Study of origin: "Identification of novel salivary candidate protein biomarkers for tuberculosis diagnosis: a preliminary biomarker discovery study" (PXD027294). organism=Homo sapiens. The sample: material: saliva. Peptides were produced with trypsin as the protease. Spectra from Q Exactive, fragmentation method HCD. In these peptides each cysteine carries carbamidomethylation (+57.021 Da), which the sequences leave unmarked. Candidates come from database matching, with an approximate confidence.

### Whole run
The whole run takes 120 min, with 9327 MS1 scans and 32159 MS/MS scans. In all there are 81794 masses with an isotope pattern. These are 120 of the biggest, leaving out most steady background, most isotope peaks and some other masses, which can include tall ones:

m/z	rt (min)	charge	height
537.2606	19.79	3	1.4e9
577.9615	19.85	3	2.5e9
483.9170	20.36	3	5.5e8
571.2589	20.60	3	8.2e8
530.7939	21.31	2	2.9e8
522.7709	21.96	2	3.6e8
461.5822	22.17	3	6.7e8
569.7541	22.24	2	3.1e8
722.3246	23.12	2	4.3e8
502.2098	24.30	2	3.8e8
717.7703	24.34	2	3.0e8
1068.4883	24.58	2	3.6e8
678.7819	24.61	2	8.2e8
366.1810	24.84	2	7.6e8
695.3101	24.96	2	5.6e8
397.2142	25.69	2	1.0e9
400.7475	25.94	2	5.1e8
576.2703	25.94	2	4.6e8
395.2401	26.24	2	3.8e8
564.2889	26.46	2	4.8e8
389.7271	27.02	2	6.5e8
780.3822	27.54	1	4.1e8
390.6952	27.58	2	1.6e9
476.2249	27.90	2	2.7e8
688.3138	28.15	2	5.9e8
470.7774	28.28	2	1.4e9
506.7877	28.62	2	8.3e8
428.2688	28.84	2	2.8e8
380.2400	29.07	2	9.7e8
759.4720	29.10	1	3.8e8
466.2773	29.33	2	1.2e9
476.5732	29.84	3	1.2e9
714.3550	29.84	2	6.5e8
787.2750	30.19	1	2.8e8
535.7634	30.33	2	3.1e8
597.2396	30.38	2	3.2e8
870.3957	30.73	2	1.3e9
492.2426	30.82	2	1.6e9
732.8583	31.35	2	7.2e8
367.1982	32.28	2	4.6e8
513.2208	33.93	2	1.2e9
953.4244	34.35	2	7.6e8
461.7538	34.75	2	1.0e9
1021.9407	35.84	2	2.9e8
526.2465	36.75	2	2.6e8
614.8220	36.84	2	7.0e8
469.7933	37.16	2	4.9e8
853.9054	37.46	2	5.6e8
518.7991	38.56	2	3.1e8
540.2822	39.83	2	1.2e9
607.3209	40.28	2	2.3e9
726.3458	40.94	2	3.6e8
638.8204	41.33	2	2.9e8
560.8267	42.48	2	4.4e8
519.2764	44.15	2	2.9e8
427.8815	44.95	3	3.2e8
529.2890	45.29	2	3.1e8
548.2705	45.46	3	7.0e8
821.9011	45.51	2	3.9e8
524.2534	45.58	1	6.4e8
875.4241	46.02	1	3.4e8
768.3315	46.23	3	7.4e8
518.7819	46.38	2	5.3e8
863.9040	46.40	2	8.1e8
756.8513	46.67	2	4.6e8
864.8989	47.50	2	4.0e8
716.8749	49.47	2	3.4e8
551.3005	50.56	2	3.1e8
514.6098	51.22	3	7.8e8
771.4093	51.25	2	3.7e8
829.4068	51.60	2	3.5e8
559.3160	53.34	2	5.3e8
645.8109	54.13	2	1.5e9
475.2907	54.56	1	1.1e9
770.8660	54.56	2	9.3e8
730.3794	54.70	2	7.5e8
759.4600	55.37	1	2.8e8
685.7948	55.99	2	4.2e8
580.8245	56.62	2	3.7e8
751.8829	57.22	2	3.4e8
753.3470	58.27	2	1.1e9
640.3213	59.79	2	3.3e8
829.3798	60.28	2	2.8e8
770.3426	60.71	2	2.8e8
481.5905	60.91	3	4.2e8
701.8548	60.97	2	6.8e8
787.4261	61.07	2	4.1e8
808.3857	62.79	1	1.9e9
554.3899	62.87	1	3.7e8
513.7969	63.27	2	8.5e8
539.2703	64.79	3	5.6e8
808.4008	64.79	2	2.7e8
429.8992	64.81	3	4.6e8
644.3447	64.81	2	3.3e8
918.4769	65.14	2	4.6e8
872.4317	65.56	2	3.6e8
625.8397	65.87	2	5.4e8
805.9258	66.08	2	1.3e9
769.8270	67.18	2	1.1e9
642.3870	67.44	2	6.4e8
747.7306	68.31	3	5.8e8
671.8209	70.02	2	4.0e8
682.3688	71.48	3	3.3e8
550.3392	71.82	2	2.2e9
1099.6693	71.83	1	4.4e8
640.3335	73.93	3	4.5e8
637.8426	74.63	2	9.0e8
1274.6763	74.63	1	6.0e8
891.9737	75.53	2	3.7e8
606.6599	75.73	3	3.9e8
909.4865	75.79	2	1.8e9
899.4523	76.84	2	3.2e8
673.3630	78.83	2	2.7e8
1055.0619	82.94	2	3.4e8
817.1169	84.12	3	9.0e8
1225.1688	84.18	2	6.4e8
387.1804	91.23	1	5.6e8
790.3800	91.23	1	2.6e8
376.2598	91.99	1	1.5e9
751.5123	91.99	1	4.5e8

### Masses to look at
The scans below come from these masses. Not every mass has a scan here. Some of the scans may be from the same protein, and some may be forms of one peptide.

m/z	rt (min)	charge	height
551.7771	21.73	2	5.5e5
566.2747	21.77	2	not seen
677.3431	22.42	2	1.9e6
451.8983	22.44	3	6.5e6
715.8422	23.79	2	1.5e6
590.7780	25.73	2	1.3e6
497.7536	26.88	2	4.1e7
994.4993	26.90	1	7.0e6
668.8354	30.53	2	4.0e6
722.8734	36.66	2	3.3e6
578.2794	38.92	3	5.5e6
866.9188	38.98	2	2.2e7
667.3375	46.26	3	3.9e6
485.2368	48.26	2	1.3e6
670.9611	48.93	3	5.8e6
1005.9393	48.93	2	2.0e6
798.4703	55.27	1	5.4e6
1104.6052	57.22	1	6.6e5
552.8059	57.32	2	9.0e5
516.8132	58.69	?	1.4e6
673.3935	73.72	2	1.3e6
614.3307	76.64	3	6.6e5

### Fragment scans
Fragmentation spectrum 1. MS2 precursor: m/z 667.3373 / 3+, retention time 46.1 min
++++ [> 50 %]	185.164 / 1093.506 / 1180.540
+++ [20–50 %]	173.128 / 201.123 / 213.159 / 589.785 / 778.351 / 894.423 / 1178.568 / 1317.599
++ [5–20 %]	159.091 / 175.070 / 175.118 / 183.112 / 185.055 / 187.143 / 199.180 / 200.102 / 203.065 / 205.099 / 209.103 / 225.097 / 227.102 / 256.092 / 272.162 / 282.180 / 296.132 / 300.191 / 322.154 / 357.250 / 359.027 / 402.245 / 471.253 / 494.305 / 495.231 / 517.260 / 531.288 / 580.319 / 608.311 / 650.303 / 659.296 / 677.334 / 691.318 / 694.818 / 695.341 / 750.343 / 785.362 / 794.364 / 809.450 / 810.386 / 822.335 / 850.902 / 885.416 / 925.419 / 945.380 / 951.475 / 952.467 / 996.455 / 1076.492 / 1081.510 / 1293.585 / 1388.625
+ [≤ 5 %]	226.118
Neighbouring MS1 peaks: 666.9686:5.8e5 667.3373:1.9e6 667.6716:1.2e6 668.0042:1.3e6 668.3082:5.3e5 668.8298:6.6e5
Candidate: VLSIAQAHSPAFSCEQVR [0.99]
Source protein: Monocyte differentiation antigen CD14 (CD14, P08571)
Peak identities: 175.118 (y1) | 402.245 (y3) | 531.288 (y4) | 691.318 (y5) | 778.351 (y6) | 925.419 (y7) | 996.455 (y8) | 1093.506 (y9) | 1180.540 (y10) | 1317.599 (y11) | 659.296 (y11^2) | 1388.625 (y12) | 694.818 (y12^2) | 794.364 (y14^2) | 850.902 (y15^2) | 894.423 (y16^2) | 213.159 (b2) | 300.191 (b3) | 1076.492 (y9-NH3) | 650.303 (y11-H2O^2) | 750.343 (y13-NH3^2) | 785.362 (y14-H2O^2) | 885.416 (y16-H2O^2) | 282.180 (b3-H2O) | 185.164 (a2) | 173.128 (LS-CO internal) | 183.112 (LS-H2O internal) | 200.102 (AQ internal) | 201.123 (LS internal) | 209.103 (AH internal) | 225.097 (HS internal) | 272.162 (SIA internal)
Apparently also in the isolation window: DSATMSLDPEEEAEHPIK/3 at m/z 666.97, with 203.065 (b2) | 357.250 (y3) | 494.305 (y4) | 952.467 (y8) | 1081.510 (y9) | 1178.568 (y10) | 1293.585 (y11)

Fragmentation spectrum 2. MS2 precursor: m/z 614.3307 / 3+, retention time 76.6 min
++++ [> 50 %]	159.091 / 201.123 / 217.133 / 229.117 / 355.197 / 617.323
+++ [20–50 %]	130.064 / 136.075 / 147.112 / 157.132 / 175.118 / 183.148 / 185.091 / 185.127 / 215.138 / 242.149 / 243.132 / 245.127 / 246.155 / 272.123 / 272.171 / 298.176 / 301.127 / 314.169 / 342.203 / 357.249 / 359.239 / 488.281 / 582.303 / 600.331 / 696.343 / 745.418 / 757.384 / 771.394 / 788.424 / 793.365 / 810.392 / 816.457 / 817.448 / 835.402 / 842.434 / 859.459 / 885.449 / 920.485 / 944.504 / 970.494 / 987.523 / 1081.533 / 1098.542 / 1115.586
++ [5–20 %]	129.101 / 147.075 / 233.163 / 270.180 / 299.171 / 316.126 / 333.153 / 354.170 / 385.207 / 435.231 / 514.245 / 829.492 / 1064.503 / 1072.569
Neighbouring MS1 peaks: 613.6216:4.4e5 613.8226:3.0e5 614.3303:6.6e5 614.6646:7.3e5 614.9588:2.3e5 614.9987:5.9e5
Candidate: VELEAALQQAK(carb)EELAR [0.75]; alternatively (carb)-VELEAALQQAKEELAR [0.10]
Source protein: Keratin, type II cytoskeletal 4 (KRT4, P19013) (or a close relative), a common contaminant
Peak identities (best match): 175.118 (y1) | 246.155 (y2) | 359.239 (y3) | 488.281 (y4) | 617.323 (y5) | 788.424 (y6) | 859.459 (y7) | 987.523 (y8) | 1115.586 (y9) | 229.117 (b2) | 342.203 (b3) | 771.394 (y6-NH3) | 842.434 (y7-NH3) | 970.494 (y8-NH3) | 1098.542 (y9-NH3) | 201.123 (a2) | 272.123 (EAA internal) | 314.169 (LEA internal) | 385.207 (LEAA internal)

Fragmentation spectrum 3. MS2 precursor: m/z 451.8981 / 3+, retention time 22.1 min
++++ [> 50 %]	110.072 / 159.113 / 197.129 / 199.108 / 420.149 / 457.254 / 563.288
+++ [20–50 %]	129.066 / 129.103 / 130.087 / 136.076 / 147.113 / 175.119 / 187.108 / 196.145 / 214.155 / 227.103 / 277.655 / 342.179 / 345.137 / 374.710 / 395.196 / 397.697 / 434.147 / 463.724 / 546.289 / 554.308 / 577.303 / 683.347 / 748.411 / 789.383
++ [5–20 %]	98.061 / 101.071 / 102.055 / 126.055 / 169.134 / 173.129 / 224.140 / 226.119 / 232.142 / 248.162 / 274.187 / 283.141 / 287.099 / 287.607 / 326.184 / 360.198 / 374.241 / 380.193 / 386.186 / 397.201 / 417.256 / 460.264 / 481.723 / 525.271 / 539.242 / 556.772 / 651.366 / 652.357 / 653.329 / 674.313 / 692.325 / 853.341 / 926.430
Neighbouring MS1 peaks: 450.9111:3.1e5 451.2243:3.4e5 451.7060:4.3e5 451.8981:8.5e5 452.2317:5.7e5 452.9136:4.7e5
Candidate: QISVDQHGDNLK [0.99]
Source protein: Keratin, type II cytoskeletal 4 (KRT4, P19013) (or a close relative), a common contaminant
Peak identities: 147.113 (y1) | 374.241 (y3) | 546.289 (y5) | 683.347 (y6) | 342.179 (y6^2) | 926.430 (y8) | 463.724 (y8^2) | 556.772 (y10^2) | 129.103 (y1-H2O) | 130.087 (y1-NH3) | 397.201 (y7-H2O^2) | 397.697 (y7-NH3^2) | 224.140 (b2-H2O) | 525.271 (b5-H2O) | 653.329 (b6-H2O) | 481.723 (b9-H2O^2) | 101.071 (a1) | 214.155 (a2) | 287.099 (GDN internal) | 110.072 (Imm-H)

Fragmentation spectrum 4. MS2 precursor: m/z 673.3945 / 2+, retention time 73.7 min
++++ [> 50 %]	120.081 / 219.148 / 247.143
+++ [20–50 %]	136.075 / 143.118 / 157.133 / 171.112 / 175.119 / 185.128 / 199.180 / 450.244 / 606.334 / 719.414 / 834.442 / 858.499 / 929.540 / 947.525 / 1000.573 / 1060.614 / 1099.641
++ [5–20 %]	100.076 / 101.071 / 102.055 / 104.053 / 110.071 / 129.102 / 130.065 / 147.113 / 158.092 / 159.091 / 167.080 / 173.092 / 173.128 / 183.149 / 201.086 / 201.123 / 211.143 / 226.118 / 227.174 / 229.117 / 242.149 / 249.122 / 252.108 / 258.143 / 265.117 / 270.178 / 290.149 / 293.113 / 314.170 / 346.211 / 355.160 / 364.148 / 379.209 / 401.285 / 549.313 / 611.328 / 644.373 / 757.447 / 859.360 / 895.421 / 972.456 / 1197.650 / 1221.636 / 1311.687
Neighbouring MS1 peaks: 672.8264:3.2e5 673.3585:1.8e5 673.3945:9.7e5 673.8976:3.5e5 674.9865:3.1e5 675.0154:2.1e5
Candidate: FVVAATLQDIIR [0.99]
Source protein: Glycogen phosphorylase, liver form (PYGL, P06737) (or a close relative)
Peak identities: 175.119 (y1) | 401.285 (y3) | 644.373 (y5) | 757.447 (y6) | 858.499 (y7) | 929.540 (y8) | 1000.573 (y9) | 1099.641 (y10) | 247.143 (b2) | 346.211 (b3) | 158.092 (y1-NH3) | 219.148 (a2) | 242.149 (VAA internal) | 270.178 (VVA internal) | 101.071 (Imm-Q) | 120.081 (Imm-F)

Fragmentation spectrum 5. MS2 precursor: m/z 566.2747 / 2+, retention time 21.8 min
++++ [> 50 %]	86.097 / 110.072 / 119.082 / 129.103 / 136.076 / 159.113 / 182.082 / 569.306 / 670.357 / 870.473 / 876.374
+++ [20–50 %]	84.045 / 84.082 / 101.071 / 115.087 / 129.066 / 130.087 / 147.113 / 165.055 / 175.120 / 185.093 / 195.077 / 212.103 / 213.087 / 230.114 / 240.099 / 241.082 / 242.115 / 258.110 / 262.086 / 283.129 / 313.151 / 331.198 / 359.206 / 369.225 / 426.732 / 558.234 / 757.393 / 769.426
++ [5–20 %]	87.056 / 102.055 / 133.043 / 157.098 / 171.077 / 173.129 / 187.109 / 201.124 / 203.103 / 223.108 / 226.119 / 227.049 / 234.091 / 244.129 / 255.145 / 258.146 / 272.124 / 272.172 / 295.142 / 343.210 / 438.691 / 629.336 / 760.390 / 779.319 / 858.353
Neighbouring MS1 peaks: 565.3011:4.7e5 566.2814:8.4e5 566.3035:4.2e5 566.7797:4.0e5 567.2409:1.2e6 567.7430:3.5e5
Candidate: TCTVTPEAPR [0.99]
Source protein: V-set and immunoglobulin domain-containing protein 10-like (VSIG10L, Q86VR7)
Peak identities: 175.120 (y1) | 272.172 (y2) | 343.210 (y3) | 569.306 (y5) | 670.357 (y6) | 769.426 (y7) | 870.473 (y8) | 262.086 (b2) | 255.145 (y2-NH3) | 426.732 (y8-H2O^2) | 234.091 (a2) | 84.045 (Imm-E-H2O) | 102.055 (Imm-E) | 133.043 (Imm-C(cam))

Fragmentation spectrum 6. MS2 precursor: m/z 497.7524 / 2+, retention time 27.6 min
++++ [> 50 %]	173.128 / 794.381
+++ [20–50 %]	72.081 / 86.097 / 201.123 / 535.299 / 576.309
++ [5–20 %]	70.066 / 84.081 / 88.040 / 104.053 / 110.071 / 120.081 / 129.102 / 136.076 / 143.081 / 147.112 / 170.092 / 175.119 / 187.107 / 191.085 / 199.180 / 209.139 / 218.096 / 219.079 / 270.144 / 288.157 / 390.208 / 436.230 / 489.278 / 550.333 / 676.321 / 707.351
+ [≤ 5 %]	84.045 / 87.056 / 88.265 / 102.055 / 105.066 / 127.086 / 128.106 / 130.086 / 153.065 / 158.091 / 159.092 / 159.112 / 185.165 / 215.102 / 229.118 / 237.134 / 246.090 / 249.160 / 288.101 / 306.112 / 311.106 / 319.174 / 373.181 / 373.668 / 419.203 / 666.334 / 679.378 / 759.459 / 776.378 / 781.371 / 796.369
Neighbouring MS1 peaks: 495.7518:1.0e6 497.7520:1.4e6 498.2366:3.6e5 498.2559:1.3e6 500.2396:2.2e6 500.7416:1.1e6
Candidate: SISMSVAGSR [0.99]
Source protein: Keratin, type II cytoskeletal 4 (KRT4, P19013) (or a close relative), a common contaminant
Peak identities: 175.119 (y1) | 319.174 (y3) | 390.208 (y4) | 489.278 (y5) | 576.309 (y6) | 707.351 (y7) | 794.381 (y8) | 201.123 (b2) | 288.157 (b3) | 158.091 (y1-NH3) | 373.181 (y4-NH3) | 776.378 (y8-H2O) | 270.144 (b3-H2O) | 173.128 (a2) | 159.112 (SV-CO internal) | 187.107 (SV internal) | 191.085 (SM-CO internal) | 219.079 (SM internal) | 288.101 (SMS-H2O internal) | 306.112 (SMS internal) | 72.081 (Imm-V) | 86.097 (Imm-L/I) | 104.053 (Imm-M)

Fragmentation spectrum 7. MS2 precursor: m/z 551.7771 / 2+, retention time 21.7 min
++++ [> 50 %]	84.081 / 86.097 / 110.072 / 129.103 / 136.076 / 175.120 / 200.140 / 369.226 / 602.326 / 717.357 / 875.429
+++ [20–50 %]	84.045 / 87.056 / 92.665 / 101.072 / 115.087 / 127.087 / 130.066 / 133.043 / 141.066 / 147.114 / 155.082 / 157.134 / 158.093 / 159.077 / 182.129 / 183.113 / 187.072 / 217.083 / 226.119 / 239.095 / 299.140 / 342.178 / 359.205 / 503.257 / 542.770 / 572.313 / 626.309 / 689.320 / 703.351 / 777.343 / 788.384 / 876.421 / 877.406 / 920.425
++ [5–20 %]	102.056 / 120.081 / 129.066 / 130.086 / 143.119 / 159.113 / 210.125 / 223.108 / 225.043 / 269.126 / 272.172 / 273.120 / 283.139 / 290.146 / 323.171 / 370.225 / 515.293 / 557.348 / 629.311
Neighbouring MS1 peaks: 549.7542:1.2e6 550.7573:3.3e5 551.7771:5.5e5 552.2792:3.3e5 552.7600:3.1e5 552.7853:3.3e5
Candidate: QVSVADAEQR [0.99]
Source protein: Keratin, type II cytoskeletal 4 (KRT4, P19013) (or a close relative), a common contaminant
Peak identities: 175.120 (y1) | 503.257 (y4) | 689.320 (y6) | 788.384 (y7) | 875.429 (y8) | 158.093 (y1-NH3) | 210.125 (b2-H2O) | 101.072 (a1) | 200.140 (a2) | 542.770 (parent-H2O^2) | 84.045 (Imm-E-H2O) | 102.056 (Imm-E)

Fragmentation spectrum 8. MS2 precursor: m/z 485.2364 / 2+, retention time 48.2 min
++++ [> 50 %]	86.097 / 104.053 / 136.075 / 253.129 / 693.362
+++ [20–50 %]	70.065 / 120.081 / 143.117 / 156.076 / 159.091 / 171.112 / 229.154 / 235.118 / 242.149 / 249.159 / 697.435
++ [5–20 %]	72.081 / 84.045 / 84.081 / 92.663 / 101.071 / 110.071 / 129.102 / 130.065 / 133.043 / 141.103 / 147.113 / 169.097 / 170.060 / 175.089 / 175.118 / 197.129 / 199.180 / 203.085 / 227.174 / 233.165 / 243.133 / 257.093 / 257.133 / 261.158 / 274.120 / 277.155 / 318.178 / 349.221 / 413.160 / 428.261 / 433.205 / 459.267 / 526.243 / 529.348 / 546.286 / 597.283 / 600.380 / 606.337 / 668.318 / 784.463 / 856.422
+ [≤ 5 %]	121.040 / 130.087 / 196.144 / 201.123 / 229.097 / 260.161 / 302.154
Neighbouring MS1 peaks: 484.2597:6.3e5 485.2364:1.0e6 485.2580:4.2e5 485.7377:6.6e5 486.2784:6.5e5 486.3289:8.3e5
Candidate: GLMAALCPH [0.99]
Source protein: Monocyte differentiation antigen CD14 (CD14, P08571)
Peak identities: 156.076 (y1) | 253.129 (y2) | 413.160 (y3) | 526.243 (y4) | 597.283 (y5) | 668.318 (y6) | 171.112 (b2) | 302.154 (b3) | 235.118 (y2-H2O) | 143.117 (a2) | 274.120 (MAA internal) | 70.065 (Imm-P) | 86.097 (Imm-L/I) | 104.053 (Imm-M) | 110.071 (Imm-H) | 133.043 (Imm-C(cam))

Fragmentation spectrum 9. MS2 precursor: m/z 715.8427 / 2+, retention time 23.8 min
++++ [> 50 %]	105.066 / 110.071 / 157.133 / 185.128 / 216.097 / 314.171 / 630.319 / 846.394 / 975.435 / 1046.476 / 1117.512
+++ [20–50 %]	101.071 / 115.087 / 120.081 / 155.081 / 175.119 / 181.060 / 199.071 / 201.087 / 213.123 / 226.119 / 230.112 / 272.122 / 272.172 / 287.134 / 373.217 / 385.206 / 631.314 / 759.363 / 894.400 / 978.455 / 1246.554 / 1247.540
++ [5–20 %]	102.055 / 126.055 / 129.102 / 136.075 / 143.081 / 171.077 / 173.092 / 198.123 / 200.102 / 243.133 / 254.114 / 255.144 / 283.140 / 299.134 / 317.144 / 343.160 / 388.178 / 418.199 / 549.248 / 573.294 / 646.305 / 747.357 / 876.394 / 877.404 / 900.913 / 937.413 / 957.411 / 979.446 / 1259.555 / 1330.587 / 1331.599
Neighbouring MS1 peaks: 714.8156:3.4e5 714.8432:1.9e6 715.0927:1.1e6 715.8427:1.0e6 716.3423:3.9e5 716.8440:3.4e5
Candidate: ALEAAESEGAETPR [0.99]
Source protein: V-set and immunoglobulin domain-containing protein 10-like (VSIG10L, Q86VR7)
Peak identities: 175.119 (y1) | 272.172 (y2) | 373.217 (y3) | 573.294 (y5) | 630.319 (y6) | 759.363 (y7) | 846.394 (y8) | 975.435 (y9) | 1046.476 (y10) | 1117.512 (y11) | 1246.554 (y12) | 185.128 (b2) | 314.171 (b3) | 385.206 (b4) | 255.144 (y2-NH3) | 157.133 (a2) | 115.087 (AA-CO internal) | 143.081 (AA internal) | 173.092 (EA-CO internal) | 201.087 (EA internal) | 243.133 (LE internal) | 254.114 (EAA-H2O internal) | 272.122 (EAA internal) | 102.055 (Imm-E)

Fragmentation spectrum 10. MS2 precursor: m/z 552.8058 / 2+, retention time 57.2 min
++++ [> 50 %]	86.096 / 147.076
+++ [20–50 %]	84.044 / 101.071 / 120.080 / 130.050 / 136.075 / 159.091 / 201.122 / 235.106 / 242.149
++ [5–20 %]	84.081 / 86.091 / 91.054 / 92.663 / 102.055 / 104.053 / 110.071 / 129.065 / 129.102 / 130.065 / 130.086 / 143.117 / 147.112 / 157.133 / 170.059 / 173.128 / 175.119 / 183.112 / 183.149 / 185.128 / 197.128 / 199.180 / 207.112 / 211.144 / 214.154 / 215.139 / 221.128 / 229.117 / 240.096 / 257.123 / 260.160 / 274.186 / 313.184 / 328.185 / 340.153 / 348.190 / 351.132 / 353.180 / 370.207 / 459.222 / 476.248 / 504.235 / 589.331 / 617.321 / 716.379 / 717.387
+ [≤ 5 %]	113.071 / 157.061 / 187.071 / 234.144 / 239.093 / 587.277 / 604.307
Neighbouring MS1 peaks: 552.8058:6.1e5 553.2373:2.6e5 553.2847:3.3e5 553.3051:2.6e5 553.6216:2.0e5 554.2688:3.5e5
Candidate: YALQLQQIQ [0.99]
Source protein: Keratin, type I cytoskeletal 13 (KRT13, P13646) (or a close relative), a common contaminant
Peak identities: 147.076 (y1) | 260.160 (y2) | 235.106 (b2) | 348.190 (b3) | 476.248 (b4) | 589.331 (b5) | 717.387 (b6) | 129.065 (y1-H2O) | 130.050 (y1-NH3) | 242.149 (y2-H2O) | 370.207 (y3-H2O) | 459.222 (b4-NH3) | 207.112 (a2) | 313.184 (ALQ internal) | 84.044 (Imm-Q-NH3) | 86.096 (Imm-L/I) | 101.071 (Imm-Q) | 136.075 (Imm-Y)

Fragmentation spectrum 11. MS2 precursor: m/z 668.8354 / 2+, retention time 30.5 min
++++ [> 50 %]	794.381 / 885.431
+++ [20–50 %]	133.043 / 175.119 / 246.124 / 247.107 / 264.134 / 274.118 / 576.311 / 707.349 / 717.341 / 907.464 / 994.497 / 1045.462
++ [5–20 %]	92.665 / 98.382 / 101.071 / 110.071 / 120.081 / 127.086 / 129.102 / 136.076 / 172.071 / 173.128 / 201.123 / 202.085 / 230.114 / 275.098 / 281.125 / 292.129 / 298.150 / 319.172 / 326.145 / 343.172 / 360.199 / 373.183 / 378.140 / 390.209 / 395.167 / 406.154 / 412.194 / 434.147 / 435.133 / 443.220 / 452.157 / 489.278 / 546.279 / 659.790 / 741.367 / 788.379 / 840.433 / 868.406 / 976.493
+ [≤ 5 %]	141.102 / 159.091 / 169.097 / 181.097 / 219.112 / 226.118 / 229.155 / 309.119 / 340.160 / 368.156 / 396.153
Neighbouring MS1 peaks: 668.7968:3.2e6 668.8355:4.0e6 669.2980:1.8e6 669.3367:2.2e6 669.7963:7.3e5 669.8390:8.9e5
Against scan 6, this peptide measures about 342.17 Da heavier. Recurring here: scan 6's y1, y3, y4, y5, y6, y7 and y8.
Candidate: GNK(carb)SISMSVAGSR [0.90]
Source protein: Keratin, type II cytoskeletal 4 (KRT4, P19013) (or a close relative), a common contaminant
Peak identities: 175.119 (y1) | 319.172 (y3) | 390.209 (y4) | 489.278 (y5) | 576.311 (y6) | 707.349 (y7) | 794.381 (y8) | 907.464 (y9) | 994.497 (y10) | 172.071 (b2) | 343.172 (b3) | 373.183 (y4-NH3) | 976.493 (y10-H2O) | 326.145 (b3-NH3) | 412.194 (b4-H2O)

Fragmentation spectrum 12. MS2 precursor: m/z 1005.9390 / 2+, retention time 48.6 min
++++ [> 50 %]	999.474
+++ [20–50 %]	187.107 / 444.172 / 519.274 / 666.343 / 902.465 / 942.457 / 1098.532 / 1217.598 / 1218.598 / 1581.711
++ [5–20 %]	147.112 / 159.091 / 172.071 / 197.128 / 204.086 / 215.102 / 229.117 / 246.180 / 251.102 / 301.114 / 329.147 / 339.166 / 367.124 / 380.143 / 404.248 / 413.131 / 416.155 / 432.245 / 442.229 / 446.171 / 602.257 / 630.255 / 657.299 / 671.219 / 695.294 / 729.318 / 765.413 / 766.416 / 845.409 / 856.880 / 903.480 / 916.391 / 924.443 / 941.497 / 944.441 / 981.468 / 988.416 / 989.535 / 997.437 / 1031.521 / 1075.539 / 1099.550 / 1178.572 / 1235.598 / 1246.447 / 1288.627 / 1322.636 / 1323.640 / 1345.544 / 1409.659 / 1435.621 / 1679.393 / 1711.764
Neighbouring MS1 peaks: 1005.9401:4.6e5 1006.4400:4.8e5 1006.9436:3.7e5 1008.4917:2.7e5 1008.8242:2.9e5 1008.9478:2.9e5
Candidate: GNEEGDSSGFEHVFSGEVK [0.99]
Source protein: Uridylate-specific endoribonuclease (ENDOU, P21128)
Peak identities: 147.112 (y1) | 246.180 (y2) | 432.245 (y4) | 519.274 (y5) | 666.343 (y6) | 765.413 (y7) | 902.465 (y8) | 1031.521 (y9) | 1178.572 (y10) | 1235.598 (y11) | 1322.636 (y12) | 1409.659 (y13) | 1581.711 (y15) | 172.071 (b2) | 301.114 (b3) | 1246.447 (b12) | 1345.544 (b13) | 1217.598 (y11-H2O) | 413.131 (b4-NH3) | 671.219 (b7-H2O) | 997.437 (parent-NH3^2) | 229.117 (EV internal) | 1218.598 (y11-H2O M+1) | 1323.640 (y12 M+1)

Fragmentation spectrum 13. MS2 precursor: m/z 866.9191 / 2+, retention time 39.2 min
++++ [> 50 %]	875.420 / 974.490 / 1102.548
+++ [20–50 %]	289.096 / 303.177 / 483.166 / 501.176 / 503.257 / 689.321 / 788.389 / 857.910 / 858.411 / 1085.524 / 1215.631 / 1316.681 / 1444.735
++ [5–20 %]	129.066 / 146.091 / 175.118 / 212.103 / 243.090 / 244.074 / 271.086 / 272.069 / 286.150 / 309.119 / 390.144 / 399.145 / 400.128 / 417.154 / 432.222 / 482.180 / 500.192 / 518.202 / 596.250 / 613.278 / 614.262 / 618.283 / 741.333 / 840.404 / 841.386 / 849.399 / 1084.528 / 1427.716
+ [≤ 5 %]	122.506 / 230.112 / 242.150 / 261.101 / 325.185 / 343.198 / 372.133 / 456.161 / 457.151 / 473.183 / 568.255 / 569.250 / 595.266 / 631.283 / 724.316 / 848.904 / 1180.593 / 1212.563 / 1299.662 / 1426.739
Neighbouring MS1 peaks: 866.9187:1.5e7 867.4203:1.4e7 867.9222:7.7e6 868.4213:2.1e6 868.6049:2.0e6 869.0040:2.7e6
Relative to scan 7, the neutral mass is about 630.28 Da heavier. Shared peaks include scan 7's y1, y4, y6, y7 and y8.
Candidate: QCQTLQVSVADAEQR [0.99]
Source protein: Keratin, type II cytoskeletal 4 (KRT4, P19013) (or a close relative), a common contaminant
Peak identities: 175.118 (y1) | 303.177 (y2) | 432.222 (y3) | 503.257 (y4) | 618.283 (y5) | 689.321 (y6) | 788.389 (y7) | 875.420 (y8) | 974.490 (y9) | 1102.548 (y10) | 1215.631 (y11) | 1316.681 (y12) | 1444.735 (y13) | 289.096 (b2) | 417.154 (b3) | 518.202 (b4) | 631.283 (b5) | 858.411 (b7) | 286.150 (y2-NH3) | 1084.528 (y10-H2O) | 1085.524 (y10-NH3) | 1299.662 (y12-NH3) | 1426.739 (y13-H2O) | 1427.716 (y13-NH3) | 271.086 (b2-H2O) | 272.069 (b2-NH3) | 399.145 (b3-H2O) | 400.128 (b3-NH3) | 500.192 (b4-H2O) | 501.176 (b4-NH3) | 613.278 (b5-H2O) | 614.262 (b5-NH3) | 741.333 (b6-H2O) | 840.404 (b7-H2O) | 841.386 (b7-NH3) | 1212.563 (b11-H2O) | 261.101 (a2) | 857.910 (parent-H2O^2) | 212.103 (QT-H2O internal) | 230.112 (QT internal) | 242.150 (LQ internal) | 325.185 (QTL-H2O internal) | 343.198 (QTL internal) | 372.133 (CQT-H2O internal) | 390.144 (CQT internal)

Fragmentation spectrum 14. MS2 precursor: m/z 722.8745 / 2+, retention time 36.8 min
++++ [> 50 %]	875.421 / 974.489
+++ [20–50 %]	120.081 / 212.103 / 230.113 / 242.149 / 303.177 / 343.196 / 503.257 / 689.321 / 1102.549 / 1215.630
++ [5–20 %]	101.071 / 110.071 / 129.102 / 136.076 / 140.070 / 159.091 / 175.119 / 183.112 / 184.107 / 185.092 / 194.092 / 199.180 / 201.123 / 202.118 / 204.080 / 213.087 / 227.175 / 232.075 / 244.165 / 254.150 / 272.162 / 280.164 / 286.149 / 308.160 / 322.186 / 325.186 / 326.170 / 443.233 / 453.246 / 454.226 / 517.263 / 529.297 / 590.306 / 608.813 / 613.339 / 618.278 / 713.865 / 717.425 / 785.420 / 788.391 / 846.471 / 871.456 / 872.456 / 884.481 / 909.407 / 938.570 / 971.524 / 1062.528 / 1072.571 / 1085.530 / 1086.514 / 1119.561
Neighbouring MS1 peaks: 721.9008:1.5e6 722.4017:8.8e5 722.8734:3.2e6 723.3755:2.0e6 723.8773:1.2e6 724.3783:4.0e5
Compared with scan 13, the neutral mass is about 288.09 Da lighter. The peaks in common include scan 13's y4, y5, y6, y7, y8, y9, y10 and y11. Shifted by that mass: scan 13's b4 to 230.113 (b2 here), b5 to 343.196 (b3 here).
Candidate: QTLQVSVADAEQR [0.99]
Source protein: Keratin, type II cytoskeletal 4 (KRT4, P19013) (or a close relative), a common contaminant
Peak identities: 175.119 (y1) | 303.177 (y2) | 503.257 (y4) | 618.278 (y5) | 689.321 (y6) | 788.391 (y7) | 875.421 (y8) | 974.489 (y9) | 1102.549 (y10) | 1215.630 (y11) | 230.113 (b2) | 343.196 (b3) | 286.149 (y2-NH3) | 1085.530 (y10-NH3) | 212.103 (b2-H2O) | 213.087 (b2-NH3) | 325.186 (b3-H2O) | 326.170 (b3-NH3) | 453.246 (b4-H2O) | 454.226 (b4-NH3) | 101.071 (a1) | 202.118 (a2) | 713.865 (parent-H2O^2) | 242.149 (LQ internal)

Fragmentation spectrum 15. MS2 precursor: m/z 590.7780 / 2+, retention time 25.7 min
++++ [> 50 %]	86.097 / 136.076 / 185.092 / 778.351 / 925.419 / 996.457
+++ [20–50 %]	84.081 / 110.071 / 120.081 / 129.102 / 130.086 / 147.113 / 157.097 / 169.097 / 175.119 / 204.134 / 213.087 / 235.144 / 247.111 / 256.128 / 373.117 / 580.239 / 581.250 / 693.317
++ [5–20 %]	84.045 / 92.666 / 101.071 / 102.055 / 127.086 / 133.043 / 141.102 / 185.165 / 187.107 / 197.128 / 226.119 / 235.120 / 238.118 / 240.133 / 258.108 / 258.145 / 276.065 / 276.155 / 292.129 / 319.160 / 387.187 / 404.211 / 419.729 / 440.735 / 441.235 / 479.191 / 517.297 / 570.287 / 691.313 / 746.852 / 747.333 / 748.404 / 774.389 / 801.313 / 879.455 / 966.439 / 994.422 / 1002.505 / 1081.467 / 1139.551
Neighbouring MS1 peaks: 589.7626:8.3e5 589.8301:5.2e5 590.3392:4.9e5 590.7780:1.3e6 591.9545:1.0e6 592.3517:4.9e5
Relative to scan 1, the neutral mass is about 819.45 Da lighter. The peaks in common include scan 1's y1, y5, y6, y7 and y8.
Candidate: SPAFSCEQVR [0.90]
Source protein: Monocyte differentiation antigen CD14 (CD14, P08571)
Peak identities: 175.119 (y1) | 691.313 (y5) | 778.351 (y6) | 925.419 (y7) | 996.457 (y8) | 185.092 (b2) | 256.128 (b3) | 238.118 (b3-H2O) | 157.097 (a2) | 84.045 (Imm-E-H2O) | 101.071 (Imm-Q) | 102.055 (Imm-E) | 120.081 (Imm-F) | 133.043 (Imm-C(cam))

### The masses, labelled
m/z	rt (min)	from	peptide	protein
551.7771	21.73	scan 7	QVSVADAEQR	KRT4 (or a close relative), a contaminant
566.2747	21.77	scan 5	TCTVTPEAPR	VSIG10L
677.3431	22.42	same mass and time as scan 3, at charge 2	QISVDQHGDNLK	KRT4 (or a close relative), a contaminant
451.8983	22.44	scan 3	QISVDQHGDNLK	KRT4 (or a close relative), a contaminant
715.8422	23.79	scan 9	ALEAAESEGAETPR	VSIG10L
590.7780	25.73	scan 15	SPAFSCEQVR	CD14
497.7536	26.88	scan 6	SISMSVAGSR	KRT4 (or a close relative), a contaminant
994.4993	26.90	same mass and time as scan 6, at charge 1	SISMSVAGSR	KRT4 (or a close relative), a contaminant
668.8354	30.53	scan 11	GNK(carb)SISMSVAGSR	KRT4 (or a close relative), a contaminant
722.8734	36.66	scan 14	QTLQVSVADAEQR	KRT4 (or a close relative), a contaminant
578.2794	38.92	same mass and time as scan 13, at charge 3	QCQTLQVSVADAEQR	KRT4 (or a close relative), a contaminant
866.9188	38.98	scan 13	QCQTLQVSVADAEQR	KRT4 (or a close relative), a contaminant
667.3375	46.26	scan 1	VLSIAQAHSPAFSCEQVR	CD14
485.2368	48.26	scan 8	GLMAALCPH	CD14
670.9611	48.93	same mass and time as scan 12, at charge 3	GNEEGDSSGFEHVFSGEVK	ENDOU
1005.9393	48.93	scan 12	GNEEGDSSGFEHVFSGEVK	ENDOU
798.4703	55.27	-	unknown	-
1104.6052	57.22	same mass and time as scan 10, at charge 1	YALQLQQIQ	KRT13 (or a close relative), a contaminant
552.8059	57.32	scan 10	YALQLQQIQ	KRT13 (or a close relative), a contaminant
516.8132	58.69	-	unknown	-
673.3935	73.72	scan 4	FVVAATLQDIIR	PYGL (or a close relative)
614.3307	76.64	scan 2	VELEAALQQAK(carb)EELAR (site uncertain)	KRT4 (or a close relative), a contaminant

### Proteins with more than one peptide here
- Scans 1, 8 and 15: 3 peptides of Monocyte differentiation antigen CD14 (CD14, P08571). These scans cover residues 174-191 and 211-219 of its 375 residues.
- Scans 2, 3, 6, 7, 11, 13 and 14: 7 peptides of Keratin, type II cytoskeletal 4 (KRT4, P19013), a common contaminant. These scans cover residues 57-69, 338-349, 375-389 and 402-417 of its 520 residues.
- Scans 5 and 9: 2 peptides of V-set and immunoglobulin domain-containing protein 10-like (VSIG10L, Q86VR7). These scans cover residues 342-355 and 571-580 of its 867 residues.